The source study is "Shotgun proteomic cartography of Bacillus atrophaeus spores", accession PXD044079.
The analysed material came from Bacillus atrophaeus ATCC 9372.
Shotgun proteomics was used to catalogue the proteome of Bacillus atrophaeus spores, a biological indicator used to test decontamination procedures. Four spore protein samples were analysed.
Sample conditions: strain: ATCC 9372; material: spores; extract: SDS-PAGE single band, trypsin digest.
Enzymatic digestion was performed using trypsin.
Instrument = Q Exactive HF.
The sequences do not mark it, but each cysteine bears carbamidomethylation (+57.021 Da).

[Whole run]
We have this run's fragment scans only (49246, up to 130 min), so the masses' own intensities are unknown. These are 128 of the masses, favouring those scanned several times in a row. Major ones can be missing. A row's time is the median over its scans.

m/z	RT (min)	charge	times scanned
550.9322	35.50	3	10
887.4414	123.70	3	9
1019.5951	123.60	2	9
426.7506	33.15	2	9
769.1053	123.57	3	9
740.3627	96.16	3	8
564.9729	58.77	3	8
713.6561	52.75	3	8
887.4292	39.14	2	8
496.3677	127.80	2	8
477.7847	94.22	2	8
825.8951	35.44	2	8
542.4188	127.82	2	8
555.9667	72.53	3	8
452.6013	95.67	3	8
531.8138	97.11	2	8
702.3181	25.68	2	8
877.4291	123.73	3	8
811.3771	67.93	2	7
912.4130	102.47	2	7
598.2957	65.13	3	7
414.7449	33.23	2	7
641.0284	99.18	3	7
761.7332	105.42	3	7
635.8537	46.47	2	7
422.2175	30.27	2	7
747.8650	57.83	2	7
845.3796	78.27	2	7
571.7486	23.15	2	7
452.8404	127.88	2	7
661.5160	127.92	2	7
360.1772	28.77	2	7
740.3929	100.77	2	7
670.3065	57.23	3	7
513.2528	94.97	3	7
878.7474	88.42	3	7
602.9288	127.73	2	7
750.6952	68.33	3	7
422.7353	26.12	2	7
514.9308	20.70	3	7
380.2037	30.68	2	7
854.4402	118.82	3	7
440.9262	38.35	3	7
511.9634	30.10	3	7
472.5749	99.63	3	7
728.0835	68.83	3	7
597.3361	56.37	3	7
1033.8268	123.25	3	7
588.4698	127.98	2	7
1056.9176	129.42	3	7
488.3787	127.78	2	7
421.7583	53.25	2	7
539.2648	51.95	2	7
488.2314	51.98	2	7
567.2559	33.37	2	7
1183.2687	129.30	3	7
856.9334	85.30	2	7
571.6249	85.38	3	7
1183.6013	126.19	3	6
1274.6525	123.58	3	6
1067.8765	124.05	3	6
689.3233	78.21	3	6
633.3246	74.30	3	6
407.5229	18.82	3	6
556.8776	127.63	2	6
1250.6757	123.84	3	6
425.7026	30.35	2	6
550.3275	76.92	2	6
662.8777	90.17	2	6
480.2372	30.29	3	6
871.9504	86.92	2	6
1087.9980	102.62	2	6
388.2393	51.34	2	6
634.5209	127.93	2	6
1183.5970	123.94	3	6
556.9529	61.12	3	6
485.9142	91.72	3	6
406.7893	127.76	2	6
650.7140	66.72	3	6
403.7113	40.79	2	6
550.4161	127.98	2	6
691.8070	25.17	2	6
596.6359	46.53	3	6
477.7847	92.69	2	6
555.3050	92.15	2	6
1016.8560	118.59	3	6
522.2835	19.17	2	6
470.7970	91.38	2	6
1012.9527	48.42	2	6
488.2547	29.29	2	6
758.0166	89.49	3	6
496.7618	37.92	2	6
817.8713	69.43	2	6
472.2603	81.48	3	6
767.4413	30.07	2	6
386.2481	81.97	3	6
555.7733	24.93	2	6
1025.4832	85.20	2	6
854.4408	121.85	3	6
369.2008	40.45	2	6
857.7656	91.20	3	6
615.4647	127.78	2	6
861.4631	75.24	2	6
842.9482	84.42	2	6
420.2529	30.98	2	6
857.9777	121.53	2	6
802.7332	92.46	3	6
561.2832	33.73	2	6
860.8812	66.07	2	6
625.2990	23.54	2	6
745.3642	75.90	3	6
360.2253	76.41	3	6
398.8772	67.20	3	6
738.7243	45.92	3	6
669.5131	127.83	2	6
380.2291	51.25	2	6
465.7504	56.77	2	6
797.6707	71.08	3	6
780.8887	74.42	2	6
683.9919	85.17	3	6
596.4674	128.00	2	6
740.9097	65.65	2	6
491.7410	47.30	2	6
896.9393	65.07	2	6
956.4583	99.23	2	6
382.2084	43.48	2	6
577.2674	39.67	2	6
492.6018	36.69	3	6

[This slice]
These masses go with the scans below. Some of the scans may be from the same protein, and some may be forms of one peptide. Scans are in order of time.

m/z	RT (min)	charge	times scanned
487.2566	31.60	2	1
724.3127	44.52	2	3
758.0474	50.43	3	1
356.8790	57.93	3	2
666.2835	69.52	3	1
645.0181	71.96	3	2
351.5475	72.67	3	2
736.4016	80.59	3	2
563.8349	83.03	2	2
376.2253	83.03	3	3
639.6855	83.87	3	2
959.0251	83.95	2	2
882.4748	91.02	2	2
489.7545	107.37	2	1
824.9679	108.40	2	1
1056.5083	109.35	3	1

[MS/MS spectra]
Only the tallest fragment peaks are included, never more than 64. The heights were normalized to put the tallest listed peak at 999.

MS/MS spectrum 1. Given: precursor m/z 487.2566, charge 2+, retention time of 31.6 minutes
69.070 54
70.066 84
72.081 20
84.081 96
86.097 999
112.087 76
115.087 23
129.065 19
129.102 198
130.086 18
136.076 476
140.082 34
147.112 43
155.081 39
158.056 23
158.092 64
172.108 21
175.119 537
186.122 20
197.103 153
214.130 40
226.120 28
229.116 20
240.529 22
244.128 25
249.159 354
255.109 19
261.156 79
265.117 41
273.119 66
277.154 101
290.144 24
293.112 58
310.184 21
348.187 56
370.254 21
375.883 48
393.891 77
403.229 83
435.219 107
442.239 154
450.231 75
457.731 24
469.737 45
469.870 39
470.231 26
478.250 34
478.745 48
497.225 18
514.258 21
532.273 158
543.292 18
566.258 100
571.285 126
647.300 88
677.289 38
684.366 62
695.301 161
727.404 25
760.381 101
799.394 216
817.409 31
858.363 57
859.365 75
Candidates:
* GRLDEIDR - 99%
Protein: 2-methylcitrate dehydratase (prpD, A0ABM5LYS3)
Explained peaks:
y1	175.119
y2	290.144
y3	403.229
y4	532.273
y5	647.300
y6	760.381
b2	214.130
b4	442.239
b5	571.285
b6	684.366
b7	799.394
y1-NH3	158.092
y2-NH3	273.119
y4-H2O	514.258
y7-NH3^2	450.231
b2-NH3	197.103
b3-NH3	310.184
precursor-H2O^2	478.250
precursor-NH3^2	478.745
internal LD	229.116
imm(L/I)	86.097
imm(R-NH3)	112.087
Further peaks fit a co-eluting peptide: IYEMSSNK, charge 2, m/z 486.23; its peaks: y1 147.112, y2 261.156, b2 277.154, y3 348.187, y4 435.219, y5 566.258, y6 695.301, y7 858.363

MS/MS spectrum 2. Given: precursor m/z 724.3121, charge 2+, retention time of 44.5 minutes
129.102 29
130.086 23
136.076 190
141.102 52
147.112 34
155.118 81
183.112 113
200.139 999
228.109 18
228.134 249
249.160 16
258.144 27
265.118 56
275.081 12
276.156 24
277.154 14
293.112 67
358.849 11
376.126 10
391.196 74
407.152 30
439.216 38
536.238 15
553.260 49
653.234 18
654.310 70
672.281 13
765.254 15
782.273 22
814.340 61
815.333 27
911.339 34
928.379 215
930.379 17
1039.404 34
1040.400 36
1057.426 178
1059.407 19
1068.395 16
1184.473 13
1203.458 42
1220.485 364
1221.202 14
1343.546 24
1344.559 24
Candidates:
* NIYENCTNYEK - 99%
Protein: 2-methylcitrate dehydratase (prpD, A0ABM5LYS3)
Explained peaks:
y1	147.112
y2	276.156
y3	439.216
y4	553.260
y5	654.310
y6	814.340
y7	928.379
y8	1057.426
y9	1220.485
b2	228.134
b3	391.196
y1-H2O	129.102
y1-NH3	130.086
y2-H2O	258.144
y4-NH3	536.238
y8-H2O	1039.404
y8-NH3	1040.400
y9-NH3	1203.458
a2	200.139
internal IY-CO	249.160
internal YE-CO	265.118
internal NC	275.081
internal IY	277.154
internal YE	293.112
internal NCT	376.126
internal YEN	407.152
imm(Y)	136.076

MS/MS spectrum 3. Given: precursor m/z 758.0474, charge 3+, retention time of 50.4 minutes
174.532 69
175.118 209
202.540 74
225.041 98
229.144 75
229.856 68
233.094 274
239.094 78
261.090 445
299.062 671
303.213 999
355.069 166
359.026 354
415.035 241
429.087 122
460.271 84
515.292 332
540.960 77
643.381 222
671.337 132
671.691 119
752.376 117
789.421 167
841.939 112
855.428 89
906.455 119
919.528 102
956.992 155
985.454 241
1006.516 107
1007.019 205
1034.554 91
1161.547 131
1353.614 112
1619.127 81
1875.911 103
Candidates:
* MEVTENKAYTADYLKPDKR - 99%
Protein: 2-methylcitrate dehydratase (prpD, A0ABM5LYS3)
Explained peaks:
y1	175.118
y2	303.213
y4	515.292
y5	643.381
y7	919.528
y7^2	460.271
y8	1034.554
y14^2	841.939
y15^2	906.455
y16^2	956.992
y17^2	1006.516
b2	261.090
b12	1353.614
b17^2	985.454
a2	233.094
precursor-NH3^3	752.376
y17^2 M+1	1007.019

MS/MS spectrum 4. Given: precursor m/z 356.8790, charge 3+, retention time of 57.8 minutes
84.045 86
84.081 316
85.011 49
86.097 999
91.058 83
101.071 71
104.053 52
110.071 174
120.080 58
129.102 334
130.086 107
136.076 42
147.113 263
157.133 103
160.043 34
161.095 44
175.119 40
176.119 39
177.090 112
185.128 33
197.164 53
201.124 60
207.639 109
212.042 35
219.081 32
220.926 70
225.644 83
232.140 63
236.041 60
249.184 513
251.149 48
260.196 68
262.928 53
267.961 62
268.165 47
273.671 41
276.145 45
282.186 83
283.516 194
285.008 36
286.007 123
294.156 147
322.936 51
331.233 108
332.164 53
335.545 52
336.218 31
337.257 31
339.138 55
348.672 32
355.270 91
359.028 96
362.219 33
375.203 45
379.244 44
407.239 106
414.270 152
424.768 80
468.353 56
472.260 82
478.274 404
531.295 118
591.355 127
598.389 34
Candidates:
* GVHLAIM[+15.9949]AIK - 99%
Protein: 2-methylcitrate dehydratase (prpD, A0ABM5LYS3)
Explained peaks:
y1	147.113
y2	260.196
y3	331.233
b3	294.156
b4	407.239
b5	478.274
b6	591.355
y1-NH3	130.086
y4-CH4SO	414.270
y6-CH4SO	598.389
b3-H2O	276.145
a2	129.102
a4	379.244
precursor-CH4SO^3	335.545
internal LA-CO	157.133
internal LA	185.128
internal M[+15.9949]A	219.081
internal HL	251.149
internal AIM[+15.9949]	332.164
imm(K-NH3)	84.081
imm(L/I)	86.097
imm(M)	104.053
imm(H)	110.071

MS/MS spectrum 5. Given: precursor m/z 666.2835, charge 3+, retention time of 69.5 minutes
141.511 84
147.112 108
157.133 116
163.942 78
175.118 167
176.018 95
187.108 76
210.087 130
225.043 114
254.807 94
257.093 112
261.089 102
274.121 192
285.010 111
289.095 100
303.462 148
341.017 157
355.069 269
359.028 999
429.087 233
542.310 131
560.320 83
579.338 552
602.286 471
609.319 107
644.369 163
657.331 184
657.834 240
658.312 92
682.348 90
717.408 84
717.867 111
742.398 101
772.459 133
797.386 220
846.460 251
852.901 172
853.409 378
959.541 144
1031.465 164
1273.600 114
Candidates:
* DGTSTDM[+15.9949]IECEYPLGHR - 90%
Protein: 2-methylcitrate dehydratase (prpD, A0ABM5LYS3)
Explained peaks:
y1	175.118
y5	579.338
y6	742.398
y8	1031.465
y10	1273.600

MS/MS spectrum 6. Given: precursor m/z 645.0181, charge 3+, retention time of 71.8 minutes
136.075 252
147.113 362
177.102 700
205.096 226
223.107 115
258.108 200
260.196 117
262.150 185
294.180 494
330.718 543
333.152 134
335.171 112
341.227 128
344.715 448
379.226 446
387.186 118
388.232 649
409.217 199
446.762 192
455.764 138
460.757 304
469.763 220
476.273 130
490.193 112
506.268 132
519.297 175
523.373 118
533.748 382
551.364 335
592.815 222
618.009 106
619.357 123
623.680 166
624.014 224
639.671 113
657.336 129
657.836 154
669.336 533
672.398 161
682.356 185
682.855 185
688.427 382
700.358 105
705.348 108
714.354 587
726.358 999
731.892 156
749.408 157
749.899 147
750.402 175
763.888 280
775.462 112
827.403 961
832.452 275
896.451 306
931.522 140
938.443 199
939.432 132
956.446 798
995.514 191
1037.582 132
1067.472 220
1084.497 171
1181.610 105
Candidates:
* LARPLHSYVM[+15.9949]ENVLFK - 99%
Protein: 2-methylcitrate dehydratase (prpD, A0ABM5LYS3)
Explained peaks:
y1	147.113
y2	294.180
y6	749.408
y7	896.451
y8	995.514
b3	341.227
b5	551.364
b6	688.427
b6^2	344.715
b7	775.462
b7^2	388.232
b8^2	469.763
b9	1037.582
b9^2	519.297
b10^2	592.815
b11^2	657.336
b12^2	714.354
b13^2	763.888
y7-CH4SO	832.452
y8-CH4SO	931.522
y10-CH4SO	1181.610
b7-H2O^2	379.226
b8-H2O^2	460.757
b12-H2O^2	705.348
a5	523.373
precursor-CH4SO^3	623.680
internal VM[+15.9949]EN	490.193
imm(Y)	136.075
precursor-CH4SO^3 M+1	624.014
b11^2 M+1	657.836
Further peaks fit a co-eluting peptide: GFQETGPYFSR, charge 2, m/z 644.80; its peaks: b2 205.096, y2 262.150, b3 333.152, y3 409.217, y5 669.336, y6 726.358, y7 827.403, y8 956.446, y9 1084.497

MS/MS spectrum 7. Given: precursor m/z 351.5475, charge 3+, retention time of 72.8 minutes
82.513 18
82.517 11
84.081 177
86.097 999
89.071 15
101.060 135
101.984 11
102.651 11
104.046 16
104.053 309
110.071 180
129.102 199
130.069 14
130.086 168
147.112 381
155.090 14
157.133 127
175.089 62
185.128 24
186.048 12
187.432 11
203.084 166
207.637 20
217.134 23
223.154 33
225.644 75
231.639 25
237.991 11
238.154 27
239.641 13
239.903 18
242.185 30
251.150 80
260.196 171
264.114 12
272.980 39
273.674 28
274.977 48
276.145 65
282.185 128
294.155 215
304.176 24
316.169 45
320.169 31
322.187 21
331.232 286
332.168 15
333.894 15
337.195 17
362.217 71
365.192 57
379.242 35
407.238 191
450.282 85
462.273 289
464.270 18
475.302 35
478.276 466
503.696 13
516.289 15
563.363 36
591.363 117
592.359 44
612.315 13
Against scan 4, this peptide measures about 15.99 Da lighter. The peaks in common include that scan's b3, b4, b5, b6, y1, y2 and y3.
Candidates:
* GVHLAIMAIK - 99%
Protein: 2-methylcitrate dehydratase (prpD, A0ABM5LYS3)
Explained peaks:
y1	147.112
y2	260.196
y3	331.232
y4	462.273
y4^2	231.639
b3	294.155
b4	407.238
b5	478.276
b5^2	239.641
b6	591.363
y1-NH3	130.086
y2-H2O	242.185
b3-H2O	276.145
a2	129.102
a4	379.242
a5	450.282
a6	563.363
internal LA-CO	157.133
internal MA-CO	175.089
internal LA	185.128
internal MA	203.084
internal HL-CO	223.154
internal HL	251.150
internal AIM	316.169
internal HLA	322.187
imm(K-NH3)	84.081
imm(L/I)	86.097
imm(M)	104.053
imm(H)	110.071

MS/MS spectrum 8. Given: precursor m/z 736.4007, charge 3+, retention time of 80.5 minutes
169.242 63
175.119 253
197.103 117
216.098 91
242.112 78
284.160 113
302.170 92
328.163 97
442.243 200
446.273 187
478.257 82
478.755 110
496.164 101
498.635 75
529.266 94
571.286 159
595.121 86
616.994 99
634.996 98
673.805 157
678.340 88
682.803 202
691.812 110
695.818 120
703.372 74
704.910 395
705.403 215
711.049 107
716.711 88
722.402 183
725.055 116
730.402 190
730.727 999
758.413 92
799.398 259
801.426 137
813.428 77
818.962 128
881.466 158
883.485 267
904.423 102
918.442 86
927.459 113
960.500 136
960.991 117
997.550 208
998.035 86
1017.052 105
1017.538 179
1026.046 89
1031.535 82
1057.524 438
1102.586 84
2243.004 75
Compared with scan 1, this peptide measures about 1233.68 Da heavier. The peaks in common include scan 1's b4, b5, b7 and y1.
Candidates:
* GRLDEIDRVLINTHESAIR - 99%
Protein: 2-methylcitrate dehydratase (prpD, A0ABM5LYS3)
Explained peaks:
y1	175.119
y4	446.273
y7	813.428
y8	927.459
y12^2	704.910
y14^2	818.962
y15^2	883.485
y17^2	997.550
b4	442.243
b5	571.286
b7	799.398
b8^2	478.257
b15^2	881.466
b17^2	960.500
b18^2	1017.052
b2-NH3	197.103
precursor-H2O^3	730.402
precursor-NH3^3	730.727
internal NT	216.098

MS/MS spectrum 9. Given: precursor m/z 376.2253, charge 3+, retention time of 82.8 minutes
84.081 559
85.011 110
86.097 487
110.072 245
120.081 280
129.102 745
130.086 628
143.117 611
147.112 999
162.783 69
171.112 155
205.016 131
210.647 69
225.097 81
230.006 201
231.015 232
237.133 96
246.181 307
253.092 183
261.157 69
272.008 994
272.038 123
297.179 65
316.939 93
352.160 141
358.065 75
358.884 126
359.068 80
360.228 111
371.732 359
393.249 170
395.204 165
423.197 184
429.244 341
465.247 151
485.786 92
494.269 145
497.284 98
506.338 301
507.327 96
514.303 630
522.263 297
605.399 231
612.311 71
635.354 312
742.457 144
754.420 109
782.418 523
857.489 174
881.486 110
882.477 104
Candidates:
* VGLDHVLFVK - 99%
Protein: 2-methylcitrate dehydratase (prpD, A0ABM5LYS3)
Explained peaks:
y1	147.112
y2	246.181
y3	393.249
y4	506.338
y5	605.399
y6	742.457
y6^2	371.732
y7	857.489
y7^2	429.244
y8^2	485.786
y9^2	514.303
b5	522.263
b8	881.486
y1-NH3	130.086
a2	129.102
a5	494.269
internal GL-CO	143.117
internal GL	171.112
internal DH-CO	225.097
internal HV	237.133
internal DH	253.092
internal LF	261.157
internal DHV	352.160
internal VLF	360.228
internal GLDH	423.197
internal LDHV	465.247
internal HVLF	497.284
imm(K-NH3)	84.081
imm(L/I)	86.097
imm(H)	110.072
imm(F)	120.081

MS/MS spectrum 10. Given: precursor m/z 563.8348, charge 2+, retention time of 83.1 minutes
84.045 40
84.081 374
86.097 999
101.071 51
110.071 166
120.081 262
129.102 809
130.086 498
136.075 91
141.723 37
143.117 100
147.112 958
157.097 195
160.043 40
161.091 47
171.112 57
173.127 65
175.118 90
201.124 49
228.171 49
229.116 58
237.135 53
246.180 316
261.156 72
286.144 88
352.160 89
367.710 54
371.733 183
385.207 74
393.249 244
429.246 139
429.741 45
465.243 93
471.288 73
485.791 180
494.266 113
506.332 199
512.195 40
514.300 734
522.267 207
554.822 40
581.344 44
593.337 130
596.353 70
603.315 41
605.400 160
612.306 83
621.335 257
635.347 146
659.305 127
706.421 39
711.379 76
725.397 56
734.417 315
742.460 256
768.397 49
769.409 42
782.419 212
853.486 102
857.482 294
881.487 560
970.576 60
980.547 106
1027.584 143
Same neutral mass as scan 9, in a different charge state and at about the same time. The peaks in common include that scan's y4, y5, y6, y6^2, y7, y7^2, y8^2 and y9^2.
Candidates:
* VGLDHVLFVK - 99%
Protein: 2-methylcitrate dehydratase (prpD, A0ABM5LYS3)
Explained peaks:
y1	147.112
y2	246.180
y3	393.249
y4	506.332
y5	605.400
y6	742.460
y6^2	371.733
y7	857.482
y7^2	429.246
y8	970.576
y8^2	485.791
y9	1027.584
y9^2	514.300
b2	157.097
b4	385.207
b5	522.267
b6	621.335
b7	734.417
b7^2	367.710
b8	881.487
b9	980.547
y1-NH3	130.086
y2-H2O	228.171
a2	129.102
a6	593.337
a7	706.421
a8	853.486
precursor-H2O^2	554.822
internal GL-CO	143.117
internal GL	171.112
internal LD-CO	201.124
internal LD	229.116
internal HV	237.135
internal DHV	352.160
internal LDHV	465.243
imm(K-NH3)	84.081
imm(L/I)	86.097
imm(H)	110.071
imm(F)	120.081

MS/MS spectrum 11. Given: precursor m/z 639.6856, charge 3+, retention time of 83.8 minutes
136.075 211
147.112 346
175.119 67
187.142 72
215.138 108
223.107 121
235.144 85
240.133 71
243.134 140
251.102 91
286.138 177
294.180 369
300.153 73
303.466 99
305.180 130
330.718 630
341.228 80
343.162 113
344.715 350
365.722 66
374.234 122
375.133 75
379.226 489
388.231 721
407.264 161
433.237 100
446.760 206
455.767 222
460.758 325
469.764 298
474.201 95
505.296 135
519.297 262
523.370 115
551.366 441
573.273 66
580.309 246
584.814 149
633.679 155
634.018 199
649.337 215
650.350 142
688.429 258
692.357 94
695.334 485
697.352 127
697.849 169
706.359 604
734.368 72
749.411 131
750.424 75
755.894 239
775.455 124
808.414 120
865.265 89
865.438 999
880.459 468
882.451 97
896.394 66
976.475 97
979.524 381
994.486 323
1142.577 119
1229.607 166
Relative to scan 6, the neutral mass is about 16.00 Da lighter. Shared peaks include that scan's b6^2, b7, b7^2, b8^2, b9^2, y1, y2 and y6. Moved by the same mass, divided by the ion's charge: that scan's b10^2 to 584.814, b11^2 to 649.337, b12^2 to 706.359, b13^2 to 755.894, y7 to 880.459.
Candidates:
* LARPLHSYVMENVLFK - 99%
Protein: 2-methylcitrate dehydratase (prpD, A0ABM5LYS3)
Explained peaks:
y1	147.112
y2	294.180
y3	407.264
y6	749.411
y7	880.459
y8	979.524
y9	1142.577
y10	1229.607
b3	341.228
b5	551.366
b6	688.429
b6^2	344.715
b7	775.455
b7^2	388.231
b8^2	469.764
b9^2	519.297
b10^2	584.814
b11^2	649.337
b12^2	706.359
b13^2	755.894
b7-H2O^2	379.226
b8-H2O^2	460.758
b12-H2O^2	697.352
b12-NH3^2	697.849
a5	523.370
precursor-H2O^3	633.679
internal SY-CO	223.107
internal SY	251.102
internal ENV	343.162
internal MEN	375.133
internal VMEN	474.201
imm(Y)	136.075
precursor-H2O^3 M+1	634.018
Further peaks fit a co-eluting peptide: GDLEGIDFGASAK, charge 2, m/z 640.31; its peaks: b3 286.138, y3 305.180, y5 433.237, y6 580.309, y7 695.334, y8 808.414, y9 865.438, y10 994.486

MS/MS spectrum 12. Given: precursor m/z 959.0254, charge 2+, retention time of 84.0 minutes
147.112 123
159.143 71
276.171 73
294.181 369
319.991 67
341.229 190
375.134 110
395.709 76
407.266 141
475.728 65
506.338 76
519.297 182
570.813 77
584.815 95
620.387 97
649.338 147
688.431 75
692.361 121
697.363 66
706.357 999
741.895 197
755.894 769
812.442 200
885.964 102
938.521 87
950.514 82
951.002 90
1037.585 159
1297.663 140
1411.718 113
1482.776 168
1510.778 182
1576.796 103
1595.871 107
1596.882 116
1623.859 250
Same neutral mass as scan 11, in a different charge state and at about the same time. Recurring here: that scan's b9^2, b10^2, b11^2, b12^2, b13^2, y1, y2 and y3.
Candidates:
* LARPLHSYVMENVLFK - 99%
Protein: 2-methylcitrate dehydratase (prpD, A0ABM5LYS3)
Explained peaks:
y1	147.112
y2	294.181
y3	407.266
y4	506.338
y13	1576.796
b3	341.229
b6	688.431
b8	938.521
b9	1037.585
b9^2	519.297
b10^2	584.815
b11	1297.663
b11^2	649.338
b12	1411.718
b12^2	706.357
b13	1510.778
b13^2	755.894
b14	1623.859
b14^2	812.442
b15^2	885.964
y2-H2O	276.171
b12-H2O^2	697.363
a13	1482.776
a14	1595.871
precursor-NH3^2	950.514
internal MEN	375.134
a14 M+1	1596.882

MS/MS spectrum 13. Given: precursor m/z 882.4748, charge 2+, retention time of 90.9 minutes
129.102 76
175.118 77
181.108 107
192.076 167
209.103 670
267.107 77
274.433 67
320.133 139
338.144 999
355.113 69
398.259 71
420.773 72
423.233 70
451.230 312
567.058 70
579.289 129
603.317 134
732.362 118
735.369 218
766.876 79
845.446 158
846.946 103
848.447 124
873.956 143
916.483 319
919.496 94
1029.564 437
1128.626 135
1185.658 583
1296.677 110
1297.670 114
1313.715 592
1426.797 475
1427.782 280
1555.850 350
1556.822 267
Candidates:
* AHEIQGVLALENSLNR - 99%
Protein: 2-methylcitrate dehydratase (prpD, A0ABM5LYS3)
Explained peaks:
y1	175.118
y5	603.317
y6	732.362
y7	845.446
y8	916.483
y9	1029.564
y10	1128.626
y11	1185.658
y12	1313.715
y13	1426.797
y14	1555.850
y15^2	846.946
b2	209.103
b3	338.144
b4	451.230
b5	579.289
b7	735.369
b9	919.496
y12-NH3	1296.677
b3-H2O	320.133
a2	181.108
a4	423.233
precursor-NH3^2	873.956
internal HE	267.107
y12-NH3 M+1	1297.670

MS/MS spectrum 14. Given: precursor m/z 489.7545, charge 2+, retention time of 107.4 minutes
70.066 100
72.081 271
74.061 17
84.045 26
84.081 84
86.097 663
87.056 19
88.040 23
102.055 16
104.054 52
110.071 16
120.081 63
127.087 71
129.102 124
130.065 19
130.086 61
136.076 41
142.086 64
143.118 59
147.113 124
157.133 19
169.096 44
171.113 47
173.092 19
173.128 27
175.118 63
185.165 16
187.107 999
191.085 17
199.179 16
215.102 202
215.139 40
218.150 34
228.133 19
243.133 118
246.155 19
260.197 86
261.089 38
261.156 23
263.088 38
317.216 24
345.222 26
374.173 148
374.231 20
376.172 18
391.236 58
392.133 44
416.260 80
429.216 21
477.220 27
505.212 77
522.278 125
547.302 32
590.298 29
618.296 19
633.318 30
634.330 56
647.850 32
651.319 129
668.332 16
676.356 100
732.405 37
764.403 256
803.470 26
Candidates:
* DVLEMMIK - 99%
Protein: 2-methylcitrate dehydratase (prpD, A0ABM5LYS3)
Explained peaks:
y1	147.113
y2	260.197
y3	391.236
y4	522.278
y5	651.319
y6	764.403
b2	215.102
y1-H2O	129.102
y1-NH3	130.086
a1	88.040
a2	187.107
internal LE-CO	215.139
internal LE	243.133
internal EM	261.089
internal MM	263.088
internal LEM	374.173
internal MMI	376.172
internal EMM	392.133
internal LEMM	505.212
imm(V)	72.081
imm(E-H2O)	84.045
imm(K-NH3)	84.081
imm(L/I)	86.097
imm(E)	102.055
imm(M)	104.054

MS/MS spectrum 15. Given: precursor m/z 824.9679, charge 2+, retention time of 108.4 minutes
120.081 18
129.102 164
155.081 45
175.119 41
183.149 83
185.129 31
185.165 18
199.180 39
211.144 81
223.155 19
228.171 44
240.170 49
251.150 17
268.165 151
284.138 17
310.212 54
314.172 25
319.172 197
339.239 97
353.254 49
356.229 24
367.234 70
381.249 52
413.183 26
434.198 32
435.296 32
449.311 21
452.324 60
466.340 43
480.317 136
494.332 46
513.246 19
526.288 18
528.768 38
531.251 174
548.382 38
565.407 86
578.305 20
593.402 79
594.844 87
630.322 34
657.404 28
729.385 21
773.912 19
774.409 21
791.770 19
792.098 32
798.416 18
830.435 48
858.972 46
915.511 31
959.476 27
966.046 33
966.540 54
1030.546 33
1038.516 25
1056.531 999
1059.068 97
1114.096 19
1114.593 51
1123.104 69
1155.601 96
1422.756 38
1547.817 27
Candidates:
* LLGPIVPETVVPN[+0.9840]GSR - 99%
Protein: 2-methylcitrate dehydratase (prpD, A0ABM5LYS3)
Explained peaks:
y1	175.119
y3	319.172
y4	434.198
y5	531.251
y6	630.322
y7	729.385
y8	830.435
y9	959.476
y10	1056.531
y10^2	528.768
y11	1155.601
y11^2	578.305
y14	1422.756
b4	381.249
b5	494.332
b6	593.402
y5-H2O	513.246
y10-H2O	1038.516
a2	199.180
a4	353.254
a5	466.340
a6	565.407
internal GP	155.081
internal PI-CO	183.149
internal PI	211.144
internal LGP	268.165
internal PIV	310.212
internal GPIV	367.234
internal PETVV	526.288

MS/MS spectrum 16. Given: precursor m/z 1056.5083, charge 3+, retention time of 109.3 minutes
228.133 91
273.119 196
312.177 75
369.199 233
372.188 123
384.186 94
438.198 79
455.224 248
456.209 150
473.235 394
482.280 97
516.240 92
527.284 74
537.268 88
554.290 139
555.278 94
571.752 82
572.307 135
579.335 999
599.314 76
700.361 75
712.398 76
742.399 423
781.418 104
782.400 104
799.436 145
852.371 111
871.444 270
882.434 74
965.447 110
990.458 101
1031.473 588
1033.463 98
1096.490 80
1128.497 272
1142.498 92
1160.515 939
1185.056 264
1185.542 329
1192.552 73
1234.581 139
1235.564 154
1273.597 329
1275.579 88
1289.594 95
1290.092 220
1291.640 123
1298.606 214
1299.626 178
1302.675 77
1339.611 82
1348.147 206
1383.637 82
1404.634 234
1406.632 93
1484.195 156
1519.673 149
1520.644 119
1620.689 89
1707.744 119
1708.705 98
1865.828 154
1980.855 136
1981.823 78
Compared with scan 5, this peptide measures about 1170.67 Da heavier. Shared peaks include that scan's y5, y6, y8 and y10.
Candidates:
* SISNAVQVIFKDGTSTDMIECEYPLGHR - 99%
Protein: 2-methylcitrate dehydratase (prpD, A0ABM5LYS3)
Explained peaks:
y2	312.177
y3	369.199
y4	482.280
y5	579.335
y6	742.399
y7	871.444
y8	1031.473
y8^2	516.240
y9	1160.515
y10	1273.597
y11	1404.634
y12	1519.673
y13	1620.689
y14	1707.744
y16	1865.828
y17	1980.855
y19^2	1128.497
y20^2	1185.056
y21^2	1234.581
y22^2	1298.606
y23^2	1348.147
y26^2	1484.195
b5	473.235
b6	572.307
b7	700.361
b8	799.436
b17^2	882.434
y9-H2O	1142.498
y9-H2O^2	571.752
y22-H2O^2	1289.594
y22-NH3^2	1290.092
y23-NH3^2	1339.611
b4-H2O	384.186
b5-H2O	455.224
b5-NH3	456.209
b6-H2O	554.290
b6-NH3	555.278
b8-H2O	781.418
b8-NH3	782.400
internal VQ	228.133
internal SNA	273.119
internal SNAV	372.188

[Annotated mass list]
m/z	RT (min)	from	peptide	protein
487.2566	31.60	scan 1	GRLDEIDR	prpD
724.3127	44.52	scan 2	NIYENCTNYEK	prpD
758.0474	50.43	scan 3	MEVTENKAYTADYLKPDKR	prpD
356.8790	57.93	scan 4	GVHLAIM[+15.9949]AIK	prpD
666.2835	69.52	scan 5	DGTSTDM[+15.9949]IECEYPLGHR	prpD
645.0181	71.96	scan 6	LARPLHSYVM[+15.9949]ENVLFK	prpD
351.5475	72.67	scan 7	GVHLAIMAIK	prpD
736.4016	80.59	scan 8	GRLDEIDRVLINTHESAIR	prpD
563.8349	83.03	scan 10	VGLDHVLFVK	prpD
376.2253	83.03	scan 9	VGLDHVLFVK	prpD
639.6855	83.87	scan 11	LARPLHSYVMENVLFK	prpD
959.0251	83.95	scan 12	LARPLHSYVMENVLFK	prpD
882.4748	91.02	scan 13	AHEIQGVLALENSLNR	prpD
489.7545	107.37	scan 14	DVLEMMIK	prpD
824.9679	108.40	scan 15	LLGPIVPETVVPN[+0.9840]GSR	prpD
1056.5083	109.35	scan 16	SISNAVQVIFKDGTSTDMIECEYPLGHR	prpD

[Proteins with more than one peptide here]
- Scans 1, 2, 3, 4, 5, 6, 7, 8, 9, 10, 11, 12, 13, 14, 15 and 16: 12 peptides of 2-methylcitrate dehydratase (prpD, A0ABM5LYS3). These scans cover residues 58-73, 141-174, 230-239, 267-282, 307-325, 378-424 and 453-463 of its 477 residues.